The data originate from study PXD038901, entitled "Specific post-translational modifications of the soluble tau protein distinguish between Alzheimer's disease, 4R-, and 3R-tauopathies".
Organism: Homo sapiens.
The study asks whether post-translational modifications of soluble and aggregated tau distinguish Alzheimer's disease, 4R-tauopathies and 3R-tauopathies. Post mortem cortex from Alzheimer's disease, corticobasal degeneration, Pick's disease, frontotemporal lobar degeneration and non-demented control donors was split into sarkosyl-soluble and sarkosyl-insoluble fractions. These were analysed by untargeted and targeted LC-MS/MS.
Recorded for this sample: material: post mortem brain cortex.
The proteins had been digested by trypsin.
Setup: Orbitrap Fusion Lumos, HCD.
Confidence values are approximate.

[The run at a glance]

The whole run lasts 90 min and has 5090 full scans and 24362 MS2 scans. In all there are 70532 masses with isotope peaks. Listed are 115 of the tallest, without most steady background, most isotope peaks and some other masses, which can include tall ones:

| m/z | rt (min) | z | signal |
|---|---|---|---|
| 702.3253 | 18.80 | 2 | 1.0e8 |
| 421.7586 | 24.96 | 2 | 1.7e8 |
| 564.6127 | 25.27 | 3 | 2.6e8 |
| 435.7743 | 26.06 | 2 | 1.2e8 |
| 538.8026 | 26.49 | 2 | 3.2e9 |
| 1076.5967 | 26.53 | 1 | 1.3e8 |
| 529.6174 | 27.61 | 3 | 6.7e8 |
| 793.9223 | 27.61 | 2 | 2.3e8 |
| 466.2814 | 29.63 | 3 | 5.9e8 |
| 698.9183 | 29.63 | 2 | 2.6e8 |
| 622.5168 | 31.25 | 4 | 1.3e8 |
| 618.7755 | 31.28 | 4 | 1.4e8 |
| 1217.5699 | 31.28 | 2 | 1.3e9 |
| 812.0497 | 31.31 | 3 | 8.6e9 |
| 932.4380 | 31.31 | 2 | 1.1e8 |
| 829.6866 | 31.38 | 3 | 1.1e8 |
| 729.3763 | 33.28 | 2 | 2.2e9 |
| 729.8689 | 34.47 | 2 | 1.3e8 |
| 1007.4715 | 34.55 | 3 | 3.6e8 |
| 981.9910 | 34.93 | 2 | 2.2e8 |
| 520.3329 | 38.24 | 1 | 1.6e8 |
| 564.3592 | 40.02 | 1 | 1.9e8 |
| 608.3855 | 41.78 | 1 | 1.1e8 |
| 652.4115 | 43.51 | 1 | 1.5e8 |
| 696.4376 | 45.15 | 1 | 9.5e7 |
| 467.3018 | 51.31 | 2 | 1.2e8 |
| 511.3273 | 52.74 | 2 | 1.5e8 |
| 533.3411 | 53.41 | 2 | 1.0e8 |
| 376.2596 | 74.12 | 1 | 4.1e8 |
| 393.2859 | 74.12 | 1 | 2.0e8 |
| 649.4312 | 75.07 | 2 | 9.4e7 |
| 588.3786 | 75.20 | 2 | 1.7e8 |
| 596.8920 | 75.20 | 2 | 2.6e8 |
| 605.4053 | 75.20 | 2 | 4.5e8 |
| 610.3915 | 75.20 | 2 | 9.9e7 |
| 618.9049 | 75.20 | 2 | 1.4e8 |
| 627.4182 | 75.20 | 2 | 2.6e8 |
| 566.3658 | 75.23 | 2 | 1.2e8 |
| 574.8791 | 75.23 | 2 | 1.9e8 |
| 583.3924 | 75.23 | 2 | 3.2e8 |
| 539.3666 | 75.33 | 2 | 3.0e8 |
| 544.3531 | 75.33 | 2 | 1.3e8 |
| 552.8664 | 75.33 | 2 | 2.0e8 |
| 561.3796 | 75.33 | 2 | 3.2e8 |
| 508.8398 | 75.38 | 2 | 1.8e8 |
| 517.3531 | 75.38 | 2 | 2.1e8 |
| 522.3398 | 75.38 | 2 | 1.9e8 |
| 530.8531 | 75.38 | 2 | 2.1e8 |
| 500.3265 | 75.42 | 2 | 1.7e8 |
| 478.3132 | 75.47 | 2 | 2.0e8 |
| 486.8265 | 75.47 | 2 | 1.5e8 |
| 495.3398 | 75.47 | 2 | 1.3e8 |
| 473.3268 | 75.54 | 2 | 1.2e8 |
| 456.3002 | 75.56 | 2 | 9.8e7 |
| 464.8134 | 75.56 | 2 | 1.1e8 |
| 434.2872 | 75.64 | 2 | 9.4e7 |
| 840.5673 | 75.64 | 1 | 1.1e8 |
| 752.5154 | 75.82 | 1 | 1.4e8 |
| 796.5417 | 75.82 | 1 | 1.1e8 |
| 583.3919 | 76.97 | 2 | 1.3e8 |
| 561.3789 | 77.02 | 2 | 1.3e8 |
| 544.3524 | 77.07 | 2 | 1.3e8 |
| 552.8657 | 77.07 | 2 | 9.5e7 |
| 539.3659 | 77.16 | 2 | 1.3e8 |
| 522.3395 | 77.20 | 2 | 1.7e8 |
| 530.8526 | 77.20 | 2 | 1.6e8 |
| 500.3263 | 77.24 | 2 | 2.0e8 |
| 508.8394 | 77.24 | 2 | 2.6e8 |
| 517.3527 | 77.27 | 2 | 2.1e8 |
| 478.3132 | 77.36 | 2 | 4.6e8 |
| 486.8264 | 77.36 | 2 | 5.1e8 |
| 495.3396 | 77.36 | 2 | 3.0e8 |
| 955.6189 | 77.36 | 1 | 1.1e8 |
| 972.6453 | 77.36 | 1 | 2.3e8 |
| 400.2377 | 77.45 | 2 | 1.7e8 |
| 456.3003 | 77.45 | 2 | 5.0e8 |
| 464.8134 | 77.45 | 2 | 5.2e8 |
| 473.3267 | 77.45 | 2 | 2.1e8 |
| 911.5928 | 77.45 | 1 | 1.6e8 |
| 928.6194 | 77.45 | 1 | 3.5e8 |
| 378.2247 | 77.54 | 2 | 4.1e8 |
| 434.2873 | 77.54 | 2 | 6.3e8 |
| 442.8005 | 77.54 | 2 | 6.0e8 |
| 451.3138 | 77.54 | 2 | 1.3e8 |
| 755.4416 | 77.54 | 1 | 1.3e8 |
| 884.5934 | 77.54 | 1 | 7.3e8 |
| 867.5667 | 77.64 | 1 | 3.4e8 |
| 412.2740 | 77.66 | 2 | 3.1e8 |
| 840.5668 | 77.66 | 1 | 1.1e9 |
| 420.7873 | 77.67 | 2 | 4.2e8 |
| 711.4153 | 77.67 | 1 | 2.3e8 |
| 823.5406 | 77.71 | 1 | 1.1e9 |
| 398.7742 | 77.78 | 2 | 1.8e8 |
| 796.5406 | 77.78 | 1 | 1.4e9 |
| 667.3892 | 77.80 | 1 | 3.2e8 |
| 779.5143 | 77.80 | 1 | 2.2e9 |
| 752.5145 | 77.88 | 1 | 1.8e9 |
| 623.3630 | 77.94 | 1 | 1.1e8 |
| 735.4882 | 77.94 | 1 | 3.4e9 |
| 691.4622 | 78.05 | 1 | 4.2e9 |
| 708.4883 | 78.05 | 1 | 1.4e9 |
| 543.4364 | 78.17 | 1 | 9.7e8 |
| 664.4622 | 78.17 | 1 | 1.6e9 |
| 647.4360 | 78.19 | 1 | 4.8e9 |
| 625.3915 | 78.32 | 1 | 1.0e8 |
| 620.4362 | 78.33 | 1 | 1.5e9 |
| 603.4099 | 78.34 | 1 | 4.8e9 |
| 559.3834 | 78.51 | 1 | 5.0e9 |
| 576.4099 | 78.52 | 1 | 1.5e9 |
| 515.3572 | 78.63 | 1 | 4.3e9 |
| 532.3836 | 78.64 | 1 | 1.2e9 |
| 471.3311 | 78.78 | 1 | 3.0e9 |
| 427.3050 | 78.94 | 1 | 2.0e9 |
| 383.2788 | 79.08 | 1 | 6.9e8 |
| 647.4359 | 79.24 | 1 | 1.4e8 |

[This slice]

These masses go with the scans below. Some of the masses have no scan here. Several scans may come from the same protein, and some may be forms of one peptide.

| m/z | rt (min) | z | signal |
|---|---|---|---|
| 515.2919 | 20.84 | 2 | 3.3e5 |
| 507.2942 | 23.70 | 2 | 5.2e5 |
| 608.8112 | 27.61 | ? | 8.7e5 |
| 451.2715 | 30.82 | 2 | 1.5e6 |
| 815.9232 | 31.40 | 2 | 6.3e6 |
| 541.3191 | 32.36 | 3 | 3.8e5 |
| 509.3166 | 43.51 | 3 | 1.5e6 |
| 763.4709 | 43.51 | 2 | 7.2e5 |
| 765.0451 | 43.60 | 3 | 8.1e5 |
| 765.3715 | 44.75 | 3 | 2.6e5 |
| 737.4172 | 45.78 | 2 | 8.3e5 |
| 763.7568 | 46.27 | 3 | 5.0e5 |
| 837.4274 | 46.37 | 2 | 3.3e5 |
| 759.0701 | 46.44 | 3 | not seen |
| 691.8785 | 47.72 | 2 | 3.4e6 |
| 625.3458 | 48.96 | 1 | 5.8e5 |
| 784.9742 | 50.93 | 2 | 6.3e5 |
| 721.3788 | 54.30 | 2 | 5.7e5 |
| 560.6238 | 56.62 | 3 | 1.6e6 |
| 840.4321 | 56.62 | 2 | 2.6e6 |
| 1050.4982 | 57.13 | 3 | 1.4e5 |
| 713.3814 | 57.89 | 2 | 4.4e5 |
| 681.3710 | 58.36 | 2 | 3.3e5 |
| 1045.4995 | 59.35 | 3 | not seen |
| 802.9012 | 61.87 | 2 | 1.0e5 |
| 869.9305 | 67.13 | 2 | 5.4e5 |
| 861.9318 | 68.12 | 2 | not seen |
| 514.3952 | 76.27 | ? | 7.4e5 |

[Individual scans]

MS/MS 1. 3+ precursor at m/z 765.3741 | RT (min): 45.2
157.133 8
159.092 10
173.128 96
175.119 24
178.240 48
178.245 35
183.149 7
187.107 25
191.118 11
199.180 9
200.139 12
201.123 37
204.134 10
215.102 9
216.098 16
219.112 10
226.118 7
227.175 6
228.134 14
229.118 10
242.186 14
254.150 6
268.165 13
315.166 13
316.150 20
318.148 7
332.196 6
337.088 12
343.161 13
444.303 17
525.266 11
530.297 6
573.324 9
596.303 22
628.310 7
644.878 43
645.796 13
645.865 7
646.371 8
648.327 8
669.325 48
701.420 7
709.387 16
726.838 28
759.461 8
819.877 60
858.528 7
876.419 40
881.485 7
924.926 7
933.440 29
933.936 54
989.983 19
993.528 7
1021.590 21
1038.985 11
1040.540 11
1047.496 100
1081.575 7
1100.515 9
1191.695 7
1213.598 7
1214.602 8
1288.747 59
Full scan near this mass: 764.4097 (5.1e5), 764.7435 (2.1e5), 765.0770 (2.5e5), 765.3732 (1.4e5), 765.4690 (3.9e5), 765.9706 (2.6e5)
First choice: TVN[+0.9840]LNLWDTAGQEEYDRLR [85%] or TVNLN[+0.9840]LWDTAGQEEYDRLR [10%]
The doubt is over which residue is modified.
From: Rho-related GTP-binding protein RhoG (RHOG, P84095)
Identified fragments, assuming the first: y1 +R = 175.119, y3 +RL = 444.303, y11++ = 669.325, y12++ +D = 726.838, y13++ +W = 819.877, y14++ +L = 876.419, y15++ +N = 933.440, y16++ +L = 989.983, y17++ +N[+0.9840] = 1047.496, b2 +TV = 201.123, b3 +N[+0.9840] = 316.150, y15-NH3++ = 924.926, y17-NH3++ = 1038.985, b5-H2O = 525.266, a2 = 173.128, internal VN[+0.9840]-CO = 187.107, internal LN-CO = 200.139, internal VN[+0.9840] = 215.102, internal LN = 228.134, internal N[+0.9840]L = 229.118, internal N[+0.9840]LN = 343.161, Imm-W = 159.092, y15++ 13C = 933.936

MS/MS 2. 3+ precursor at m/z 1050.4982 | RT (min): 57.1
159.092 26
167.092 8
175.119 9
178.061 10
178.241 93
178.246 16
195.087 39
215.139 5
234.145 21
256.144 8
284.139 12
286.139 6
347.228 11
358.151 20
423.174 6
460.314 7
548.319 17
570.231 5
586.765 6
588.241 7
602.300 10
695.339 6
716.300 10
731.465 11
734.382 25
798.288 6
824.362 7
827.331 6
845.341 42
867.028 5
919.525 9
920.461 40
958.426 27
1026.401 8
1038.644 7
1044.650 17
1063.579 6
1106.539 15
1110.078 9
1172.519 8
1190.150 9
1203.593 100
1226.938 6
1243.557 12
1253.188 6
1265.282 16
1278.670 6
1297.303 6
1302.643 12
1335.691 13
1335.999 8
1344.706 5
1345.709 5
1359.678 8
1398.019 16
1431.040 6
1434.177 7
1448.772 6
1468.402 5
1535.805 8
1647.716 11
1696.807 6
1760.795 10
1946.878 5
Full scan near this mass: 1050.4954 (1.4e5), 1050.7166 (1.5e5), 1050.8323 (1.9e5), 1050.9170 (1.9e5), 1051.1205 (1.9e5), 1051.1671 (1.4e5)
First choice: LTM[+15.9949]FILDDHDSDLDLWPWWGEPIYR [90%]
From: Pyruvate dehydrogenase phosphatase regulatory subunit, mitochondrial (PDPR, Q8NCN5)
Identified fragments: y1 +R = 175.119, y4 +PIY = 548.319, y6 +GE = 734.382, y7 +W = 920.461, y8 +W = 1106.539, y9 +P = 1203.593, y9++ = 602.300, y10++ +W = 695.339, b2 +LT = 215.139, b14 = 1647.716, b14++ = 824.362, b15 +L = 1760.795, b16 +W = 1946.878, b15-CH4SO = 1696.807, Imm-W = 159.092

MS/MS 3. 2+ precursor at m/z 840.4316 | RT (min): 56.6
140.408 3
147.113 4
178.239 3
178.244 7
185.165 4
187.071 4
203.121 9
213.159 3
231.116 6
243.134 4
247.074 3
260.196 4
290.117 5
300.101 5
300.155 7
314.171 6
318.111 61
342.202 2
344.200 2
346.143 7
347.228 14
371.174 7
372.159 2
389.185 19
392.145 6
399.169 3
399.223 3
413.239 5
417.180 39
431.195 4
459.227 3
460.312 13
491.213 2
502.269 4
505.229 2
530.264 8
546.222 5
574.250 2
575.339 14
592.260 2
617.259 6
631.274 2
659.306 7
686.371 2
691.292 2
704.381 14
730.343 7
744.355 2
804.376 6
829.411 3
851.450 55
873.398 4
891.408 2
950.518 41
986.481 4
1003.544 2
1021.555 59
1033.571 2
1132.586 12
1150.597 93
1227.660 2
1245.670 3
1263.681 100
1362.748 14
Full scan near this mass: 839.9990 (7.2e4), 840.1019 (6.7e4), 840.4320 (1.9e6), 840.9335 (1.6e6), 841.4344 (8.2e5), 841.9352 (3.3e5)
First choice: ADMVIEAVFEDLSLK [99%]
From: Trifunctional enzyme subunit alpha, mitochondrial (HADHA, P40939)
Identified fragments: y1 +K = 147.113, y2 +L = 260.196, y3 +S = 347.228, y4 +L = 460.312, y5 +D = 575.339, y6 +E = 704.381, y7 +F = 851.450, y8 +V = 950.518, y9 +A = 1021.555, y10 +E = 1150.597, y11 +I = 1263.681, y12 +V = 1362.748, b2 +AD = 187.071, b3 +M = 318.111, b4 +V = 417.180, b5 +I = 530.264, b6 +E = 659.306, b7 +A = 730.343, b8 +V = 829.411, y6-H2O = 686.371, y9-H2O = 1003.544, y10-H2O = 1132.586, y11-H2O = 1245.670, b3-H2O = 300.101, b4-H2O = 399.169, a3 = 290.117, a4 = 389.185, a5 = 502.269, internal VI-CO = 185.165, internal MV-CO = 203.121, internal VI = 213.159, internal MV = 231.116, internal IE = 243.134, internal DM = 247.074, internal EAV = 300.155, internal IEA = 314.171, internal VIE = 342.202, internal MVI = 344.200, internal DMV = 346.143, internal FED = 392.145, internal VIEA = 413.239, internal DMVI = 459.227, internal VFED = 491.213, internal FEDL = 505.229

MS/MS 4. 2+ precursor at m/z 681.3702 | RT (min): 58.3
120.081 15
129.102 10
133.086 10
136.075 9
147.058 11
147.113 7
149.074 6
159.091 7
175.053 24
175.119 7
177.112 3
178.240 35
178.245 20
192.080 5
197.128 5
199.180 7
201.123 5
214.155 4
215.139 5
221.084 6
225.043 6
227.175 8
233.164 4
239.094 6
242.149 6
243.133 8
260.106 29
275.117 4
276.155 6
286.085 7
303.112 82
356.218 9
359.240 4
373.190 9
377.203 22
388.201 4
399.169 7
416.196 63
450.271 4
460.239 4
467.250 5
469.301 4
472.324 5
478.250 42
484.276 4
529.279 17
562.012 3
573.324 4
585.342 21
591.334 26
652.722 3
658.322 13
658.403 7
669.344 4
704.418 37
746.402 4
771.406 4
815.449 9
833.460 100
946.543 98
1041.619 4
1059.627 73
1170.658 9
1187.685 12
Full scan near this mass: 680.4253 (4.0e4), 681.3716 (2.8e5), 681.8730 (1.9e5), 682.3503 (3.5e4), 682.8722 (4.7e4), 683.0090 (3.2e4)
First choice: [+43.0058]-MQLLEIITTEK [85%] or something else [15%]
From: Trifunctional enzyme subunit alpha, mitochondrial (HADHA, P40939)
Identified fragments: y1 +K = 147.113, y2 +E = 276.155, y3 +T = 377.203, y4 +T = 478.250, y5 +I = 591.334, y6 +I = 704.418, y7 +E = 833.460, y8 +L = 946.543, y9 +L = 1059.627, y10 +Q = 1187.685, b1 +[+43.0058]-M = 175.053, b2 +Q = 303.112, b3 +L = 416.196, b4 +L = 529.279, b5 +E = 658.322, b6 +I = 771.406, y1-H2O = 129.102, y4-H2O = 460.239, y5-H2O = 573.324, y7-H2O = 815.449, y9-H2O = 1041.619, y10-NH3 = 1170.658, y10-H2O++ = 585.342, b2-NH3 = 286.085, b3-NH3 = 399.169, a1 = 147.058, a2 = 275.117, a3 = 388.201, internal IT-H2O = 197.128, internal LL-CO = 199.180, internal QL-CO = 214.155, internal IT = 215.139, internal LL = 227.175, internal QL = 242.149, internal LE = 243.133, internal LLE = 356.218, internal LLEI = 469.301, internal QLLE = 484.276

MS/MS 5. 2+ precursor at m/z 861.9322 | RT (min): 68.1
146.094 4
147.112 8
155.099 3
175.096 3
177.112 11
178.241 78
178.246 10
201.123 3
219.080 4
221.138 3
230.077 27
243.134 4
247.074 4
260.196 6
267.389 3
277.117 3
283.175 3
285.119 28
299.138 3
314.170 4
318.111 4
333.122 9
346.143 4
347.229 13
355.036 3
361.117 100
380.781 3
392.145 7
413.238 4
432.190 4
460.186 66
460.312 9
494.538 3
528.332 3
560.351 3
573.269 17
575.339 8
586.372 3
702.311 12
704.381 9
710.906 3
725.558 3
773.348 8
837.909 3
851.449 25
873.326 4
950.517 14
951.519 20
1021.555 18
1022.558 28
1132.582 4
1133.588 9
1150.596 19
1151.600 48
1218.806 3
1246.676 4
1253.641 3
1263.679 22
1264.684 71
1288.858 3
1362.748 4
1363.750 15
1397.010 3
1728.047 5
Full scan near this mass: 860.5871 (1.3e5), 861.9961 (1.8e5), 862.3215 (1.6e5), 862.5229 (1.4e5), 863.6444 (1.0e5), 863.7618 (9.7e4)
Compared with scan 3, this peptide measures about 43.00 Da heavier. Shared peaks include that scan's y5, y6, y7, y8, y9, y10, y11 and y12. Shifted by that mass: scan 3's b2 to 230.077, b3 to 361.117, b4 to 460.186, b5 to 573.269, b6 to 702.311.
First choice: [+43.0058]-ADMVIEAVFEDLSLK [90%]
From: Trifunctional enzyme subunit alpha, mitochondrial (HADHA, P40939)
Identified fragments: y1 +K = 147.112, y2 +L = 260.196, y3 +S = 347.229, y4 +L = 460.312, y5 +D = 575.339, y6 +E = 704.381, y7 +F = 851.449, y8 +V = 950.517, y9 +A = 1021.555, y10 +E = 1150.596, y11 +I = 1263.679, y12 +V = 1362.748, b2 +[+43.0058]-AD = 230.077, b3 +M = 361.117, b4 +V = 460.186, b5 +I = 573.269, b6 +E = 702.311, b7 +A = 773.348, y10-H2O = 1132.582, a3 = 333.122, a4 = 432.190, internal LS = 201.123, internal DM-CO = 219.080, internal IE = 243.134, internal DM = 247.074, internal FE = 277.117, internal IEA = 314.170, internal DMV = 346.143, internal FED = 392.145, internal VIEA = 413.238

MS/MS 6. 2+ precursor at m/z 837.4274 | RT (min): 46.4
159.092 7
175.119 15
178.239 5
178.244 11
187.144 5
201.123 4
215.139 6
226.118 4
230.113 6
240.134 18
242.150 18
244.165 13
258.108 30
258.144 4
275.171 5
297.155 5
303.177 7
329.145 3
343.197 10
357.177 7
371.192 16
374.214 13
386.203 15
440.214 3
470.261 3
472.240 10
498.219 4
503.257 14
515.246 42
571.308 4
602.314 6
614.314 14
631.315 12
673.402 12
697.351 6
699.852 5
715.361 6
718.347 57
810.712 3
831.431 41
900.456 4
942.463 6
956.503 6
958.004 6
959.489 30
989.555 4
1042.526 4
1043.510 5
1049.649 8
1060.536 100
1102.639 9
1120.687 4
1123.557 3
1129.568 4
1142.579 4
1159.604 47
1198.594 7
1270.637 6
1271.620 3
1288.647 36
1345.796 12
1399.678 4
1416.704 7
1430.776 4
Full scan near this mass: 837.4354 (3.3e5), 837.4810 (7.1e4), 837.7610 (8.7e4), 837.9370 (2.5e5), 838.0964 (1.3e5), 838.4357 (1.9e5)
First choice: [+43.0058]-TLQEVTQLSQEAQR [90%]
From: Trifunctional enzyme subunit alpha, mitochondrial (HADHA, P40939)
Identified fragments: y1 +R = 175.119, y2 +Q = 303.177, y3 +A = 374.214, y4 +E = 503.257, y5 +Q = 631.315, y6 +S = 718.347, y7 +L = 831.431, y8 +Q = 959.489, y9 +T = 1060.536, y10 +V = 1159.604, y11 +E = 1288.647, y12 +Q = 1416.704, b2 +[+43.0058]-TL = 258.144, b3 +Q = 386.203, b4 +E = 515.246, b5 +V = 614.314, b6 +T = 715.361, b8 +QL = 956.503, y8-NH3 = 942.463, y9-H2O = 1042.526, y9-NH3 = 1043.510, y10-NH3 = 1142.579, y11-H2O = 1270.637, y11-NH3 = 1271.620, y12-NH3 = 1399.678, y12-H2O++ = 699.852, b2-H2O = 240.134, b4-NH3 = 498.219, b6-H2O = 697.351, internal VT = 201.123, internal TQ = 230.113, internal LQ = 242.150, internal QE = 258.108, internal QEA = 329.145, internal TQL = 343.197, internal QEV = 357.177, internal LQE = 371.192, internal LQEV = 470.261

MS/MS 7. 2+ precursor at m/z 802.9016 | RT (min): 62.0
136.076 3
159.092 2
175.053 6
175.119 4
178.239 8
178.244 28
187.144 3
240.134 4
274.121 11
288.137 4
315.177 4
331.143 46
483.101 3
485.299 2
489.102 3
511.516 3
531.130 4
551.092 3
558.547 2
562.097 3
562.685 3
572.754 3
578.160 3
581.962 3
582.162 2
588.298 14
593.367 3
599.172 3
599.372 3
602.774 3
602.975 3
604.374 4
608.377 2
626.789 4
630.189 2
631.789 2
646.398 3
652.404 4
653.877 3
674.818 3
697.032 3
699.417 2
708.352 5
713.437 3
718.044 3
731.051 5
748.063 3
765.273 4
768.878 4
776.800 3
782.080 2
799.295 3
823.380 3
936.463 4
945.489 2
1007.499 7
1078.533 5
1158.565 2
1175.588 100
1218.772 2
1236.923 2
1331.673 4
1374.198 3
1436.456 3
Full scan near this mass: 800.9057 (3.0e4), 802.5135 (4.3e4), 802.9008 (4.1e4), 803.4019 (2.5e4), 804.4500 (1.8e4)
First choice: [+43.0058]-MVGVPAALDMMLTGR [90%]
From: Trifunctional enzyme subunit alpha, mitochondrial (HADHA, P40939)
Identified fragments: y1 +R = 175.119, y6 = 708.352, y7 +D = 823.380, y8 +L = 936.463, y9 +A = 1007.499, y10 +A = 1078.533, y11 +P = 1175.588, y11++ = 588.298, y13 +GV = 1331.673, b1 +[+43.0058]-M = 175.053, b2 +V = 274.121, b3 +G = 331.143, y3-H2O = 315.177, y11-NH3 = 1158.565, internal PAA = 240.134

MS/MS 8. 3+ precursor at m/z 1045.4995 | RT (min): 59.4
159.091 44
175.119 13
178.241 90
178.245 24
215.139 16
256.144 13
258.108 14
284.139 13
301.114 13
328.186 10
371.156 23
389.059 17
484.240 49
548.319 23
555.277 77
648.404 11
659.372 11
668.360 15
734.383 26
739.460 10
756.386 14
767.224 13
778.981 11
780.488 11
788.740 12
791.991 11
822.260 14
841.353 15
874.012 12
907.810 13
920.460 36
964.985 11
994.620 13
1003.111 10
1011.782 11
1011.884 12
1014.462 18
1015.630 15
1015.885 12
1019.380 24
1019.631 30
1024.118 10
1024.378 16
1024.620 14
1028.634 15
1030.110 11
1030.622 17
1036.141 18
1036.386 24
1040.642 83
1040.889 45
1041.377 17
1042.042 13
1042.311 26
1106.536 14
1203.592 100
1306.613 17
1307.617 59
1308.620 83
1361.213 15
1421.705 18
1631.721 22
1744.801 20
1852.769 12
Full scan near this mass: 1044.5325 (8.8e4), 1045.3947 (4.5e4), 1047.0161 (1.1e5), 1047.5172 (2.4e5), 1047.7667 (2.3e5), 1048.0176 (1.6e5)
First choice: LTMFILDDHDSDLDLWPWWGEPIYR picked at isotope +1 [90%]
From: Pyruvate dehydrogenase phosphatase regulatory subunit, mitochondrial (PDPR, Q8NCN5)
Identified fragments: y1 +R = 175.119, y4 +PIY = 548.319, y6 +GE = 734.383, y7 +W = 920.460, y8 +W = 1106.536, y9 +P = 1203.592, b2 +LT = 215.139, b14 = 1631.721, b15 +L = 1744.801, Imm-W = 159.091

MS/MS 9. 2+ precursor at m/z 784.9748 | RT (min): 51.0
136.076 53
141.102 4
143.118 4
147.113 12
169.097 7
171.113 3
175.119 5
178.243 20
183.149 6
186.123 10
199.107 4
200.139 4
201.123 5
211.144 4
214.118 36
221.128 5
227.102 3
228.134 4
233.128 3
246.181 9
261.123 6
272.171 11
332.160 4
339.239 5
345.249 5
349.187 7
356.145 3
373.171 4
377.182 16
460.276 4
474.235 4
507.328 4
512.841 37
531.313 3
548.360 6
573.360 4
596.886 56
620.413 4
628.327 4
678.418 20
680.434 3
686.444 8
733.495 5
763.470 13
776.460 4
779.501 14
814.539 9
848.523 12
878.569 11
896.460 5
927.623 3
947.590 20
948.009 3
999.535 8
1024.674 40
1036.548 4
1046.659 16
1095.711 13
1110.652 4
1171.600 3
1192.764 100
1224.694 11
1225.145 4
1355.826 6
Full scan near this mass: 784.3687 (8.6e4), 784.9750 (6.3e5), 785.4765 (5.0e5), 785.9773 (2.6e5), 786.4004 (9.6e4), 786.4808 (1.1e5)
First choice: [+43.0058]-GLYPAPLKIIDVVK [85%] or something else [15%]
From: Trifunctional enzyme subunit alpha, mitochondrial (HADHA, P40939)
Identified fragments: y1 +K = 147.113, y2 +V = 246.181, y3 +V = 345.249, y4 +D = 460.276, y5 +I = 573.360, y6 +I = 686.444, y7 +K = 814.539, y8 +L = 927.623, y9 +P = 1024.674, y9++ = 512.841, y10 +A = 1095.711, y10++ = 548.360, y11 +P = 1192.764, y11++ = 596.886, y12 +Y = 1355.826, y12++ = 678.418, b2 +[+43.0058]-GL = 214.118, b3 +Y = 377.182, b4 +P = 474.235, b11 = 1224.694, a2 = 186.123, a3 = 349.187, p-NH3++ = 776.460, internal PA-CO = 141.102, internal PA = 169.097, internal PL-CO = 183.149, internal PL = 211.144, internal YP-CO = 233.128, internal YP = 261.123, internal YPA = 332.160, internal PLK = 339.239, internal PAPLK = 507.328, internal PAPLKI = 620.413, internal PLKIID = 680.434, Imm-Y = 136.076

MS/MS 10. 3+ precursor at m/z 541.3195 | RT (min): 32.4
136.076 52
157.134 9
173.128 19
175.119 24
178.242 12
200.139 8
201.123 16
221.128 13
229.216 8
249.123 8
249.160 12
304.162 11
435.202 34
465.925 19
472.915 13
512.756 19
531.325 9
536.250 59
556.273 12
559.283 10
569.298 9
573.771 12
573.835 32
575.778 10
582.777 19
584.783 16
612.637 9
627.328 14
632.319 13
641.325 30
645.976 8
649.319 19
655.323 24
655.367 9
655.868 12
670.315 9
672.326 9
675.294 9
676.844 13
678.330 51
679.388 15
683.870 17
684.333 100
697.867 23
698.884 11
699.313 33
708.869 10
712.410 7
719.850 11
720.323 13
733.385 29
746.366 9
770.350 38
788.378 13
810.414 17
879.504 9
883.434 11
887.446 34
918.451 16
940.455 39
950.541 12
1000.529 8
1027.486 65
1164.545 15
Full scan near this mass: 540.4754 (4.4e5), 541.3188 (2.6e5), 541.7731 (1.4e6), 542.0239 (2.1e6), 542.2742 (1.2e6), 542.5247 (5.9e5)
First choice: AKLYPVASLFTQKR [90%]
From: Pyruvate dehydrogenase phosphatase regulatory subunit, mitochondrial (PDPR, Q8NCN5)
Identified fragments: y1 +R = 175.119, y5 = 679.388, y7 +SL = 879.504, y8 +A = 950.541, y10++ +PV = 573.835, y11++ +Y = 655.367, b2 +AK = 200.139, Imm-Y = 136.076, y11++ 13C = 655.868

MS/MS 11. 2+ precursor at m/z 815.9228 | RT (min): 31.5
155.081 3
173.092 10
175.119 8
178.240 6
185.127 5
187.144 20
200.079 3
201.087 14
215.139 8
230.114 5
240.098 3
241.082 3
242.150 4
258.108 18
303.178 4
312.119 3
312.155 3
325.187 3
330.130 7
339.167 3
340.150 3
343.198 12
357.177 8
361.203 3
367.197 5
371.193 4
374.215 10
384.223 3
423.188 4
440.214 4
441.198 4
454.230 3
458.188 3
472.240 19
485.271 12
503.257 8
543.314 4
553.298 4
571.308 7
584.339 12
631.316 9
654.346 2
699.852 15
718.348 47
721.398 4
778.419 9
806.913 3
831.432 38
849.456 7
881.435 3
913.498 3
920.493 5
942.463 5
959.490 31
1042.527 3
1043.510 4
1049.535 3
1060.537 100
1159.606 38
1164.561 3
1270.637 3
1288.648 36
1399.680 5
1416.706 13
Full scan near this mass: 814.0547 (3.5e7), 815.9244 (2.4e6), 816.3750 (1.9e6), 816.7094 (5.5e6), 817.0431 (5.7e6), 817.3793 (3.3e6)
Against scan 6, the neutral mass is about 43.01 Da lighter. Recurring here: scan 6's y5, y6, y7, y8, y9, y10, y11 and y12. Shifted by that mass: that scan's b2 to 215.139, b3 to 343.198, b4 to 472.240, b5 to 571.308, b8 to 913.498.
First choice: TLQEVTQLSQEAQR [99%]
From: Trifunctional enzyme subunit alpha, mitochondrial (HADHA, P40939)
Identified fragments: y1 +R = 175.119, y2 +Q = 303.178, y3 +A = 374.215, y4 +E = 503.257, y5 +Q = 631.316, y6 +S = 718.348, y7 +L = 831.432, y8 +Q = 959.490, y9 +T = 1060.537, y10 +V = 1159.606, y11 +E = 1288.648, y12 +Q = 1416.706, b2 +TL = 215.139, b3 +Q = 343.198, b4 +E = 472.240, b5 +V = 571.308, b8 +TQL = 913.498, y8-NH3 = 942.463, y9-H2O = 1042.527, y9-NH3 = 1043.510, y11-H2O = 1270.637, y12-NH3 = 1399.680, y12-H2O++ = 699.852, b3-H2O = 325.187, b4-H2O = 454.230, b5-H2O = 553.298, b6-H2O = 654.346, a2 = 187.144, a5 = 543.314, p-H2O++ = 806.913, internal EA-CO = 173.092, internal EA = 201.087, internal TQ = 230.114, internal QE-H2O = 240.098, internal LQ = 242.150, internal QE = 258.108, internal QEV-H2O = 339.167, internal QEV = 357.177, internal LQE = 371.193

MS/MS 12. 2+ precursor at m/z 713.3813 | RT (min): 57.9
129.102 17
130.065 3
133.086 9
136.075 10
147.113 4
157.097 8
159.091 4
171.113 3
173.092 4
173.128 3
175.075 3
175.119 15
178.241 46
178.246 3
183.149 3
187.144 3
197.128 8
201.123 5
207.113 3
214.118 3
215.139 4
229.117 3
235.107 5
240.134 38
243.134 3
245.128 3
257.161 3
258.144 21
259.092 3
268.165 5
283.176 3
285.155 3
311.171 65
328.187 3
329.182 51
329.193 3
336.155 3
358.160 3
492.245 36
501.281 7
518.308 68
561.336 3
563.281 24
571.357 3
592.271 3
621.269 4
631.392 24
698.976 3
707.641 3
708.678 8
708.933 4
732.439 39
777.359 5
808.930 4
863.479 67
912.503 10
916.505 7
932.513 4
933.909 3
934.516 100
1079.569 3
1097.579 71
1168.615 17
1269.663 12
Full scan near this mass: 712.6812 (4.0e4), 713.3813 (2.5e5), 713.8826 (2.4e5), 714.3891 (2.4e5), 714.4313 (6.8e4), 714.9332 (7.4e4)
First choice: [+43.0058]-LTAYAMTIPFVR [90%]
From: Trifunctional enzyme subunit alpha, mitochondrial (HADHA, P40939)
Identified fragments: y1 +R = 175.119, y4 +PFV = 518.308, y5 +I = 631.392, y6 +T = 732.439, y7 +M = 863.479, y8 +A = 934.516, y9 +Y = 1097.579, y10 +A = 1168.615, y11 +T = 1269.663, b1 +[+43.0058]-L = 157.097, b2 +T = 258.144, b3 +A = 329.182, b4 +Y = 492.245, b5 +A = 563.281, y2-NH3 = 257.161, y4-NH3 = 501.281, y8-H2O = 916.505, y9-H2O = 1079.569, b2-H2O = 240.134, b3-H2O = 311.171, b7-H2O = 777.359, a1 = 129.102, internal TA = 173.092, internal TI-CO = 187.144, internal TI-H2O = 197.128, internal AY-CO = 207.113, internal TI = 215.139, internal AY = 235.107, internal PF = 245.128, internal TAY = 336.155, Imm-Y = 136.075

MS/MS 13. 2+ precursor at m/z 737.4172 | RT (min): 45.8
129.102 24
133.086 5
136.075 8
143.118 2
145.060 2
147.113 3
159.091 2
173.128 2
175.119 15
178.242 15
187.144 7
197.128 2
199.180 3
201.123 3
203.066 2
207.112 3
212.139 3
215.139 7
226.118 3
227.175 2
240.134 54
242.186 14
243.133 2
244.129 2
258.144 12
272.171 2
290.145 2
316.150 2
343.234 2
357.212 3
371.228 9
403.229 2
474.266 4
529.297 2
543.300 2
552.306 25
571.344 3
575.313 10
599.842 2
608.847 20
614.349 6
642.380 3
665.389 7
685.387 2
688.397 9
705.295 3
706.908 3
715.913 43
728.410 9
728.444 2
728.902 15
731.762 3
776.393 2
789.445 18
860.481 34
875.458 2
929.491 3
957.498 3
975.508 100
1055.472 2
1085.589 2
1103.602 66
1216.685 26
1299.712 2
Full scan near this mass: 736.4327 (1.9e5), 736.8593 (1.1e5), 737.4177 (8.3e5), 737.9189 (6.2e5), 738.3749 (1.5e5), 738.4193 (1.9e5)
First choice: [+43.0058]-TILKDATLTALDR [90%]
From: Trifunctional enzyme subunit alpha, mitochondrial (HADHA, P40939)
Identified fragments: y1 +R = 175.119, y2 +D = 290.145, y3 +L = 403.229, y4 +A = 474.266, y5 +T = 575.313, y6 +L = 688.397, y7 +T = 789.445, y8 +A = 860.481, y9 +D = 975.508, y10 +K = 1103.602, y10++ = 552.306, y11 +L = 1216.685, y11++ = 608.847, y12++ +I = 665.389, b1 +[+43.0058]-T = 145.060, b2 +I = 258.144, b3 +L = 371.228, b5 +KD = 614.349, b6 +A = 685.387, b12 = 1299.712, y9-H2O = 957.498, y10-H2O = 1085.589, y10-H2O++ = 543.300, y11-H2O++ = 599.842, b2-H2O = 240.134, a3 = 343.234, p-H2O++ = 728.410, p-NH3++ = 728.902, internal TL-CO = 187.144, internal TL-H2O = 197.128, internal IL-CO = 199.180, internal TL = 215.139, internal IL = 227.175, internal LK = 242.186, internal KD = 244.129, internal LKD = 357.212

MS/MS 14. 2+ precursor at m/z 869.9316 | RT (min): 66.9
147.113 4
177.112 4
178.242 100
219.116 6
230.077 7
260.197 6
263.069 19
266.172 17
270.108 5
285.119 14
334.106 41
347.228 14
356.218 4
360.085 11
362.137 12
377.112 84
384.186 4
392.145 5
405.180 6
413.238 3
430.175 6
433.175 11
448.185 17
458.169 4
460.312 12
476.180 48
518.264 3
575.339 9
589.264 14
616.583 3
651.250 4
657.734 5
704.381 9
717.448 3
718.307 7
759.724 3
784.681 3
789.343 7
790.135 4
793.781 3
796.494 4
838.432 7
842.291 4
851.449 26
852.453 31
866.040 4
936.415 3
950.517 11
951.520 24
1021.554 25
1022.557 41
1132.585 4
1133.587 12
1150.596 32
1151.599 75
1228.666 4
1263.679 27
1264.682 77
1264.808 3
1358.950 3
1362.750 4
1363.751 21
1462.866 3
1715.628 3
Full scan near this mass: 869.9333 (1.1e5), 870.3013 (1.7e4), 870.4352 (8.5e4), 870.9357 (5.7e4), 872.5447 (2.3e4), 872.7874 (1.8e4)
Against scan 5, this peptide measures about 16.00 Da heavier. The peaks in common include scan 5's y5, y6, y7, y8, y9, y10, y11 and y12. Shifted by that mass: scan 5's b3 to 377.112, b4 to 476.180, b5 to 589.264, b6 to 718.307, b7 to 789.343.
First choice: [+43.0058]-ADM[+15.9949]VIEAVFEDLSLK [90%]
From: Trifunctional enzyme subunit alpha, mitochondrial (HADHA, P40939)
Identified fragments: y1 +K = 147.113, y2 +L = 260.197, y3 +S = 347.228, y4 +L = 460.312, y5 +D = 575.339, y6 +E = 704.381, y7 +F = 851.449, y8 +V = 950.517, y9 +A = 1021.554, y10 +E = 1150.596, y11 +I = 1263.679, y12 +V = 1362.750, b2 +[+43.0058]-AD = 230.077, b3 +M[+15.9949] = 377.112, b4 +V = 476.180, b5 +I = 589.264, b6 +E = 718.307, b7 +A = 789.343, y10-H2O = 1132.585, b4-H2O = 458.169, a4 = 448.185, internal DM[+15.9949]V = 362.137, internal FED = 392.145, internal VIEA = 413.238

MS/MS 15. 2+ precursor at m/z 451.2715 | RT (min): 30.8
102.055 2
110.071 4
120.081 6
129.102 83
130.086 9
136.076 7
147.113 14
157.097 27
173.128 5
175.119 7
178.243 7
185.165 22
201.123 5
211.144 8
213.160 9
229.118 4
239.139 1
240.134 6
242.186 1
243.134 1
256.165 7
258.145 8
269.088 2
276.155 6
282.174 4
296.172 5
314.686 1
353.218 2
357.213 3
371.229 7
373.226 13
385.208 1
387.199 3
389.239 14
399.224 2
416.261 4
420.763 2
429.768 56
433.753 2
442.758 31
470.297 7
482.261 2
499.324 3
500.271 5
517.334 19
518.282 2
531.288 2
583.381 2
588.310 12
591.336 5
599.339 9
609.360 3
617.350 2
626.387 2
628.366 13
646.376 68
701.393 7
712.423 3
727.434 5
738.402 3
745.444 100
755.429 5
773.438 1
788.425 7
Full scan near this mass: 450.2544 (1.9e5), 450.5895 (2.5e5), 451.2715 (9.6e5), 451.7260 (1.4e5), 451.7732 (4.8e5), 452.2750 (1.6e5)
First choice: [+43.0058]-IVEKLEK [85%] or something else [15%]
From: Trifunctional enzyme subunit alpha, mitochondrial (HADHA, P40939) (or a close relative)
Identified fragments: y1 +K = 147.113, y2 +E = 276.155, y3 +L = 389.239, y4 +K = 517.334, y5 +E = 646.376, y6 +V = 745.444, y6++ = 373.226, b1 +[+43.0058]-I = 157.097, b2 +V = 256.165, b3 +E = 385.208, b5 +KL = 626.387, b6 +E = 755.429, y1-NH3 = 130.086, y2-H2O = 258.145, y3-H2O = 371.229, y4-H2O = 499.324, y5-H2O = 628.366, y5-H2O++ = 314.686, y6-H2O = 727.434, b5-NH3 = 609.360, b6-NH3 = 738.402, a1 = 129.102, a3 = 357.213, p-NH3++ = 442.758, internal VE-CO = 201.123, internal VE = 229.118, internal KL = 242.186, internal LE = 243.134, internal VEKL = 470.297, internal EKLE = 500.271, Imm-E = 102.055

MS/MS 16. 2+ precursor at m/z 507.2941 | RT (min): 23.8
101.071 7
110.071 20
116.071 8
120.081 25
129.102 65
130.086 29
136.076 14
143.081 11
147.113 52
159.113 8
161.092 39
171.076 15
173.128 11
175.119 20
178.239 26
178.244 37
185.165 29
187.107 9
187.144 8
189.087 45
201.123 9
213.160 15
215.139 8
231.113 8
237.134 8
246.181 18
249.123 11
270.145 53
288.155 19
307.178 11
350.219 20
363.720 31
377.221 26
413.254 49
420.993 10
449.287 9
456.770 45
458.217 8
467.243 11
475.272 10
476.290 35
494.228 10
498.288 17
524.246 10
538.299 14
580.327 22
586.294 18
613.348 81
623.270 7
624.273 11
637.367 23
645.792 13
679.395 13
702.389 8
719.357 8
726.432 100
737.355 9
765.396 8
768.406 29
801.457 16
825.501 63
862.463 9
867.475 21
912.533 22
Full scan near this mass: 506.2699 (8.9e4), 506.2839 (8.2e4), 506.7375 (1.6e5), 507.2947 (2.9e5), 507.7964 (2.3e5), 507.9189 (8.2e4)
First choice: TSVLHVMVK [99%]
From: Pyruvate dehydrogenase phosphatase regulatory subunit, mitochondrial (PDPR, Q8NCN5)
Identified fragments: y1 +K = 147.113, y2 +V = 246.181, y3 +M = 377.221, y4 +V = 476.290, y5 +H = 613.348, y5++ = 307.178, y6 +L = 726.432, y6++ = 363.720, y7 +V = 825.501, y7++ = 413.254, y8 +S = 912.533, y8++ = 456.770, b2 +TS = 189.087, b3 +V = 288.155, b5 +LH = 538.299, b6 +V = 637.367, b7 +M = 768.406, b8 +V = 867.475, y1-H2O = 129.102, y1-NH3 = 130.086, b2-H2O = 171.076, b3-H2O = 270.145, a2 = 161.092, p-H2O++ = 498.288, internal SV-CO = 159.113, internal VL-CO = 185.165, internal SV = 187.107, internal VL = 213.160, internal HV = 237.134, internal VLH = 350.219, internal VLHV = 449.287, internal HVMV = 467.243, Imm-H = 110.071

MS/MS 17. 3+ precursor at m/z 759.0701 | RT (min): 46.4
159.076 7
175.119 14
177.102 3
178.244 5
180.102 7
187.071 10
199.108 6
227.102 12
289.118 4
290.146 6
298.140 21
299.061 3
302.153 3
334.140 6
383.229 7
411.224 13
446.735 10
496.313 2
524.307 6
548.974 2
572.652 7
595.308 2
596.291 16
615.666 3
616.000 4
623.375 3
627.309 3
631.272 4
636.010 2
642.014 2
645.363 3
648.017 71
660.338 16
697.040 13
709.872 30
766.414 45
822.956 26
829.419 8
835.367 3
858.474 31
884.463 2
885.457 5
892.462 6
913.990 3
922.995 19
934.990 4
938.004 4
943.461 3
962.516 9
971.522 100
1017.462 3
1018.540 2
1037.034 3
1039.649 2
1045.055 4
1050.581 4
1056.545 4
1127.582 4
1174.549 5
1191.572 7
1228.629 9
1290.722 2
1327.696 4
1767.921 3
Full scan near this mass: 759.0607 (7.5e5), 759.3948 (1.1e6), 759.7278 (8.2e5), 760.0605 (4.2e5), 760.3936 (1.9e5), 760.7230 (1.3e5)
First choice: MGLVDQ[+0.9840]LVEPLGPGLKPPEER [35%] or something else [65%]
From: Trifunctional enzyme subunit alpha, mitochondrial (HADHA, P40939), if the peptide is right
Identified fragments: y1 +R = 175.119, y5 = 627.309, y12++ = 645.363, y17++ = 938.004, b3 +MGL = 302.153

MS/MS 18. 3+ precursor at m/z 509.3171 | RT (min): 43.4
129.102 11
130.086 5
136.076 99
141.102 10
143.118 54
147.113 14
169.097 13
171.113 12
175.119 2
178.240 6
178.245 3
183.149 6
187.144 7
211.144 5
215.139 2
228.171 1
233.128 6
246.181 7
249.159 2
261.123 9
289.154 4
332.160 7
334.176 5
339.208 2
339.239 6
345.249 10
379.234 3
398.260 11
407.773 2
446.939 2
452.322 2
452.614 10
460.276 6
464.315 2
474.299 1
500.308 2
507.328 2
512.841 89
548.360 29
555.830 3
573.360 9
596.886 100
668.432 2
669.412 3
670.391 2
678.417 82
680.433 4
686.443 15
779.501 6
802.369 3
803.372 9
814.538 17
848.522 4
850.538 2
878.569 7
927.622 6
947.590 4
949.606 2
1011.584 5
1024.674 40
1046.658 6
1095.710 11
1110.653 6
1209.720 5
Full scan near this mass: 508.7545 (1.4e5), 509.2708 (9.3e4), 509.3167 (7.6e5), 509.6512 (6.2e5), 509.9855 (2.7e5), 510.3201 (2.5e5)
Compared with scan 9, this peptide measures about 43.01 Da lighter. Recurring here: that scan's y7, y8, y9, y9++, y10, y10++, y11++ and y12++. Shifted by that mass: that scan's b2 to 171.113, b3 to 334.176.
First choice: GLYPAPLKIIDVVK [99%]
From: Trifunctional enzyme subunit alpha, mitochondrial (HADHA, P40939)
Identified fragments: y1 +K = 147.113, y2 +V = 246.181, y3 +V = 345.249, y4 +D = 460.276, y5 +I = 573.360, y6 +I = 686.443, y7 +K = 814.538, y7++ = 407.773, y8 +L = 927.622, y8++ = 464.315, y9 +P = 1024.674, y9++ = 512.841, y10 +A = 1095.710, y10++ = 548.360, y11++ +P = 596.886, y11+++ = 398.260, y12++ +Y = 678.417, y12+++ = 452.614, b2 +GL = 171.113, b3 +Y = 334.176, y1-H2O = 129.102, y1-NH3 = 130.086, y2-H2O = 228.171, y6-H2O = 668.432, y6-NH3 = 669.412, a2 = 143.118, internal PA-CO = 141.102, internal PA = 169.097, internal PL-CO = 183.149, internal PL = 211.144, internal YP-CO = 233.128, internal YP = 261.123, internal YPA = 332.160, internal PLK = 339.239, internal PAPL = 379.234, internal PLKI = 452.322, internal PAPLK = 507.328, internal PLKIID = 680.433, Imm-Y = 136.076

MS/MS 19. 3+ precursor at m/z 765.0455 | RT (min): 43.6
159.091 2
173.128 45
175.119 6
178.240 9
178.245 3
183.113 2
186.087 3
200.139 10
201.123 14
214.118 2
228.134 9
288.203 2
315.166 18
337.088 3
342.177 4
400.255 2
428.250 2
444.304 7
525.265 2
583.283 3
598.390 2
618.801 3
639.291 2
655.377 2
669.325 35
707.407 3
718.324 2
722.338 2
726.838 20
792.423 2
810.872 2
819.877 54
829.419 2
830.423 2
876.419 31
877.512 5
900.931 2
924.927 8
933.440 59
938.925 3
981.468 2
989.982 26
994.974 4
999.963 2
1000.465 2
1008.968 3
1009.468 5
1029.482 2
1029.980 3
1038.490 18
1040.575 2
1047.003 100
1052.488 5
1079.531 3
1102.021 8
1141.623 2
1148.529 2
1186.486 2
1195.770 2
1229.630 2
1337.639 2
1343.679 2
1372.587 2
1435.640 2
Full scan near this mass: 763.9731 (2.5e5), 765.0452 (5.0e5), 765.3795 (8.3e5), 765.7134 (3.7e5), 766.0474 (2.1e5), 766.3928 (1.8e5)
Compared with scan 1, this peptide measures about 0.99 Da lighter. The peaks in common include that scan's y1, y3, y11++, y12++, y13++, y14++, y15++ and y16++. Shifted by that mass, divided by the ion's charge: scan 1's b3 to 315.166, y17++ to 1047.003.
First choice: TVNLNLWDTAGQEEYDRLR [99%]
From: Rho-related GTP-binding protein RhoG (RHOG, P84095)
Identified fragments: y1 +R = 175.119, y2 +L = 288.203, y3 +R = 444.304, y9++ = 583.283, y10++ +A = 618.801, y11 +T = 1337.639, y11++ = 669.325, y12++ +D = 726.838, y13++ +W = 819.877, y14++ +L = 876.419, y15++ +N = 933.440, y16++ +L = 989.982, y17++ +N = 1047.003, b2 +TV = 201.123, b3 +N = 315.166, b4 +L = 428.250, b6 +NL = 655.377, y9-NH3 = 1148.529, y12-NH3 = 1435.640, y12-NH3++ = 718.324, y13-H2O++ = 810.872, y15-NH3++ = 924.927, y16-NH3++ = 981.468, y17-NH3++ = 1038.490, b2-H2O = 183.113, b5-NH3 = 525.265, a2 = 173.128, a4 = 400.255, internal GQ = 186.087, internal NL-CO = 200.139, internal VN = 214.118, internal NL = 228.134, internal NLN = 342.177, Imm-W = 159.091

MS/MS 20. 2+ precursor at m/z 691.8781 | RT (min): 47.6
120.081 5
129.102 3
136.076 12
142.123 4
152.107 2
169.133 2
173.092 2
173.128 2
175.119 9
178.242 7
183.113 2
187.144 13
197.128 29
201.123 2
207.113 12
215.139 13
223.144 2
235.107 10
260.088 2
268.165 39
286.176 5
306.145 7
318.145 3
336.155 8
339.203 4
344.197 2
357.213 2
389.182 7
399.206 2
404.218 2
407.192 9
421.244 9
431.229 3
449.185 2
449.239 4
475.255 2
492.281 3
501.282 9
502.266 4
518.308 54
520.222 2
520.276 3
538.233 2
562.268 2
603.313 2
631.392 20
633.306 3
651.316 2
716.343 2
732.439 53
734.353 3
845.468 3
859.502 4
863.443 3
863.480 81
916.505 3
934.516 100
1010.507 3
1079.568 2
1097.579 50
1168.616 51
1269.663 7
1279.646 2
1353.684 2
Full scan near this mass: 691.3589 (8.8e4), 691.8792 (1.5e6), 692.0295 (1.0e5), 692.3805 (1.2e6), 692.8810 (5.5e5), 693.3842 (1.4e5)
Relative to scan 12, this peptide measures about 43.01 Da lighter. Shared peaks include scan 12's y4, y5, y6, y7, y8, y9, y10 and y11. Moved by the same mass: scan 12's b2 to 215.139, b3 to 286.176, b4 to 449.239, b5 to 520.276.
First choice: LTAYAMTIPFVR [99%]
From: Trifunctional enzyme subunit alpha, mitochondrial (HADHA, P40939)
Identified fragments: y1 +R = 175.119, y4 +PFV = 518.308, y5 +I = 631.392, y6 +T = 732.439, y7 +M = 863.480, y8 +A = 934.516, y9 +Y = 1097.579, y10 +A = 1168.616, y11 +T = 1269.663, b2 +LT = 215.139, b3 +A = 286.176, b4 +Y = 449.239, b5 +A = 520.276, b6 +M = 651.316, y4-NH3 = 501.282, y7-H2O = 845.468, y8-H2O = 916.505, y9-H2O = 1079.568, b2-H2O = 197.128, b3-H2O = 268.165, b4-H2O = 431.229, b5-H2O = 502.266, b6-H2O = 633.306, b7-H2O = 734.353, a2 = 187.144, a4 = 421.244, a5 = 492.281, internal TA = 173.092, internal AY-CO = 207.113, internal AY = 235.107, internal AYA = 306.145, internal TAY-H2O = 318.145, internal TAY = 336.155, internal PFV = 344.197, internal TAYA = 407.192, Imm-F = 120.081, Imm-Y = 136.076

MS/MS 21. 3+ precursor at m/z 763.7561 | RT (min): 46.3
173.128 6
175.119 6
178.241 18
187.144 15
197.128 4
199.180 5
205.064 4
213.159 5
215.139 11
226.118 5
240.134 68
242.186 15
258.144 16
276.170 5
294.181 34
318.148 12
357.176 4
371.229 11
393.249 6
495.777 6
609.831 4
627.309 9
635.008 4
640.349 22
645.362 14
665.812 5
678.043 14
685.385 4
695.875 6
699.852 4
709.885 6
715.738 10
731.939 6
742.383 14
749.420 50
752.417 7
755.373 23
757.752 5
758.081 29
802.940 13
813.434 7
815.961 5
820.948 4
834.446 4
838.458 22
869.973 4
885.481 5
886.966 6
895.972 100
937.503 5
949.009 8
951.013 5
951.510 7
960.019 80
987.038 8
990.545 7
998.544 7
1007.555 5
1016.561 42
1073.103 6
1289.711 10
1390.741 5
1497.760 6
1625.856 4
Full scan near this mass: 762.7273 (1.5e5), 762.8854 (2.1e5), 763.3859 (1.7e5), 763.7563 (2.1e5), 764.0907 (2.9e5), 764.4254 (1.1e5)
Relative to scan 13, this peptide measures about 815.43 Da heavier. The peaks in common include that scan's b2, b3 and b6. Moved by the same mass, divided by the ion's charge: that scan's y1 to 990.545 (y8 here), y5 to 1390.741 (y12 here), y10++ to 960.019 (y17++ here), y11++ to 1016.561 (y18++ here), y12++ to 1073.103 (y19++ here).
First choice: [+43.0058]-TILKDATLTALDRGQQQVFK [85%] or something else [15%]
From: Trifunctional enzyme subunit alpha, mitochondrial (HADHA, P40939)
Identified fragments: y2 +FK = 294.181, y3 +V = 393.249, y3++ = 197.128, y7 = 834.446, y8 +R = 990.545, y8++ = 495.777, y10++ +LD = 609.831, y12 +TA = 1390.741, y12++ = 695.875, y13++ +L = 752.417, y14++ +T = 802.940, y15++ +A = 838.458, y16++ +D = 895.972, y17++ +K = 960.019, y17+++ = 640.349, y18++ +L = 1016.561, y18+++ = 678.043, y19++ +I = 1073.103, y19+++ = 715.738, b2 +[+43.0058]-TI = 258.144, b3 +L = 371.229, b6 +KDA = 685.385, b15++ = 820.948, b17++ +QQ = 949.009, b18++ +V = 998.544, y2-H2O = 276.170, y16-H2O++ = 886.966, y17-H2O++ = 951.013, y17-NH3++ = 951.510, y18-H2O++ = 1007.555, b2-H2O = 240.134, p-H2O+++ = 757.752, p-NH3+++ = 758.081, internal TL-CO = 187.144, internal TL = 215.139, internal LK = 242.186

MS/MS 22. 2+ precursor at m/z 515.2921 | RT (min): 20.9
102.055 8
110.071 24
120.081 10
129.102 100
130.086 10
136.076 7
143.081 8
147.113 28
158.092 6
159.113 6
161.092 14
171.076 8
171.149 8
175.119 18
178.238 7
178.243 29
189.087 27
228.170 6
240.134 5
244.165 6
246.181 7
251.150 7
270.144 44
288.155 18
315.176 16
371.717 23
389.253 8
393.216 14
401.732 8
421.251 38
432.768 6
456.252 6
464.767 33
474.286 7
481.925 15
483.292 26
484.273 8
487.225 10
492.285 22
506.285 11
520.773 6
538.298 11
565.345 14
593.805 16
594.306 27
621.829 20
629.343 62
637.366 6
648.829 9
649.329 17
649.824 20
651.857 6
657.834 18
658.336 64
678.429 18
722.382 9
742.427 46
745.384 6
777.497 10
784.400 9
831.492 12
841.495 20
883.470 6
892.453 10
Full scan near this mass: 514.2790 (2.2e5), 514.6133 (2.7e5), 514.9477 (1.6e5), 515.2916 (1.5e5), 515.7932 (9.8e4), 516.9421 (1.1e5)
Relative to scan 16, this peptide measures about 16.00 Da heavier. Shared peaks include scan 16's b2, b3, b5, b6, y1 and y2. Moved by the same mass: that scan's b7 to 784.400, b8 to 883.470, y3 to 393.216, y4 to 492.285, y5 to 629.343.
First choice: TSVLHVM[+15.9949]VK [99%]
From: Pyruvate dehydrogenase phosphatase regulatory subunit, mitochondrial (PDPR, Q8NCN5)
Identified fragments: y1 +K = 147.113, y2 +V = 246.181, y3 +M[+15.9949] = 393.216, y4 +V = 492.285, y5 +H = 629.343, y5++ = 315.176, y6 +L = 742.427, y6++ = 371.717, y7 +V = 841.495, y7++ = 421.251, y8++ +S = 464.767, b2 +TS = 189.087, b3 +V = 288.155, b5 +LH = 538.298, b6 +V = 637.366, b7 +M[+15.9949] = 784.400, b8 +V = 883.470, y1-H2O = 129.102, y1-NH3 = 130.086, y2-H2O = 228.170, y5-CH4SO = 565.345, y6-CH4SO = 678.429, y7-CH4SO = 777.497, y7-CH4SO++ = 389.253, y8-CH4SO++ = 432.768, y8-NH3++ = 456.252, b2-H2O = 171.076, b3-H2O = 270.144, a2 = 161.092, p-CH4SO++ = 483.292, p-H2O++ = 506.285, internal LH = 251.150, Imm-H = 110.071

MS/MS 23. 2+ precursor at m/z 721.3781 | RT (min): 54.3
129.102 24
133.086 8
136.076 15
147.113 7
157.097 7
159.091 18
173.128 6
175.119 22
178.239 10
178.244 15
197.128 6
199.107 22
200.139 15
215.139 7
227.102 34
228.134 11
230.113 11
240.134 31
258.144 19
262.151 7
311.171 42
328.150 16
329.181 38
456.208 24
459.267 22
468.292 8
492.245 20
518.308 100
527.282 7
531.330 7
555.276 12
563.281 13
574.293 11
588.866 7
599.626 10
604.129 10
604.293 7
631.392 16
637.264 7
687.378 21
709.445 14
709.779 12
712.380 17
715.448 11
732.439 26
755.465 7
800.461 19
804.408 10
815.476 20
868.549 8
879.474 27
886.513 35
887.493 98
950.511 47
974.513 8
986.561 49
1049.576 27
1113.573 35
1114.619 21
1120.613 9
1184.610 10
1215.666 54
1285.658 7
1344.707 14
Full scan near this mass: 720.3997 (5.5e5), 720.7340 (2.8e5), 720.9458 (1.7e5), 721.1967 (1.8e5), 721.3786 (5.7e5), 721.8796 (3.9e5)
Against scan 12, this peptide measures about 15.99 Da heavier. The peaks in common include scan 12's b2, b3, b4, b5, y1, y4, y5 and y6. Shifted by that mass: that scan's y7 to 879.474, y8 to 950.511, y9 to 1113.573, y10 to 1184.610, y11 to 1285.658.
First choice: [+43.0058]-LTAYAM[+15.9949]TIPFVR [90%]
From: Trifunctional enzyme subunit alpha, mitochondrial (HADHA, P40939)
Identified fragments: y1 +R = 175.119, y4 +PFV = 518.308, y5 +I = 631.392, y6 +T = 732.439, y7 +M[+15.9949] = 879.474, y8 +A = 950.511, y9 +Y = 1113.573, y10 +A = 1184.610, y11 +T = 1285.658, b1 +[+43.0058]-L = 157.097, b2 +T = 258.144, b3 +A = 329.181, b4 +Y = 492.245, b5 +A = 563.281, y7-CH4SO = 815.476, y8-CH4SO = 886.513, y9-CH4SO = 1049.576, y10-CH4SO = 1120.613, b2-H2O = 240.134, b3-H2O = 311.171, a1 = 129.102, p-H2O++ = 712.380, internal TI-H2O = 197.128, internal TI = 215.139, Imm-Y = 136.076

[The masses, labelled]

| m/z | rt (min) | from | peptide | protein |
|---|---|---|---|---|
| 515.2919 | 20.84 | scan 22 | TSVLHVM[+15.9949]VK | PDPR |
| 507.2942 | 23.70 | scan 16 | TSVLHVMVK | PDPR |
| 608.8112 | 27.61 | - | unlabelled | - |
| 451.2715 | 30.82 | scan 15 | [+43.0058]-IVEKLEK | HADHA (or a close relative) |
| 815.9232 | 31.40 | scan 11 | TLQEVTQLSQEAQR | HADHA |
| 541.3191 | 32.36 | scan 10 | AKLYPVASLFTQKR | PDPR |
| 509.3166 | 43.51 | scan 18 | GLYPAPLKIIDVVK | HADHA |
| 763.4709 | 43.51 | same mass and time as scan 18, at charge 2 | GLYPAPLKIIDVVK | HADHA |
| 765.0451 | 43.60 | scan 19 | TVNLNLWDTAGQEEYDRLR | RHOG |
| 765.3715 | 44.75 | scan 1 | TVN[+0.9840]LNLWDTAGQEEYDRLR (site uncertain) | RHOG |
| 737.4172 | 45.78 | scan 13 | [+43.0058]-TILKDATLTALDR | HADHA |
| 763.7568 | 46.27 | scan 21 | [+43.0058]-TILKDATLTALDRGQQQVFK | HADHA |
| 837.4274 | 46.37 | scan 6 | [+43.0058]-TLQEVTQLSQEAQR | HADHA |
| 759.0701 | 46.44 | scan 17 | MGLVDQ[+0.9840]LVEPLGPGLKPPEER (only a guess) | HADHA, if the peptide is right |
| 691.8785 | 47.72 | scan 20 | LTAYAMTIPFVR | HADHA |
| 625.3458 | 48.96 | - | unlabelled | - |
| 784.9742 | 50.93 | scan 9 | [+43.0058]-GLYPAPLKIIDVVK | HADHA |
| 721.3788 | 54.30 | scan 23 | [+43.0058]-LTAYAM[+15.9949]TIPFVR | HADHA |
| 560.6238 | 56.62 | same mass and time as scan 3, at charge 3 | ADMVIEAVFEDLSLK | HADHA |
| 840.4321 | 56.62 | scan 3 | ADMVIEAVFEDLSLK | HADHA |
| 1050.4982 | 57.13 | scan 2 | LTM[+15.9949]FILDDHDSDLDLWPWWGEPIYR | PDPR |
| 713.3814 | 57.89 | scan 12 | [+43.0058]-LTAYAMTIPFVR | HADHA |
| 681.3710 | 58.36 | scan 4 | [+43.0058]-MQLLEIITTEK | HADHA |
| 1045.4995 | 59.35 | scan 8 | LTMFILDDHDSDLDLWPWWGEPIYR picked at isotope +1 | PDPR |
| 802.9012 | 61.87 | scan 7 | [+43.0058]-MVGVPAALDMMLTGR | HADHA |
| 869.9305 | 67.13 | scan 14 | [+43.0058]-ADM[+15.9949]VIEAVFEDLSLK | HADHA |
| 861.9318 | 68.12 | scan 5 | [+43.0058]-ADMVIEAVFEDLSLK | HADHA |
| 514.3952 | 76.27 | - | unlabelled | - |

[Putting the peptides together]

- Scans 2, 8, 10, 16 and 22: 3 peptides of Pyruvate dehydrogenase phosphatase regulatory subunit, mitochondrial (PDPR, Q8NCN5). These scans cover residues 210-218, 767-791 and 853-866 of its 879 residues.
- Scans 3, 4, 5, 6, 7, 9, 11, 12, 13, 14, 15, 18, 20, 21 and 23: 9 peptides of Trifunctional enzyme subunit alpha, mitochondrial (HADHA, P40939). These scans cover residues 112-132, 191-205, 268-279, 296-309, 387-406, 441-455 and 506-516 of its 763 residues. 1 of the peptides could also come from a close relative. Scan 17 may belong here too.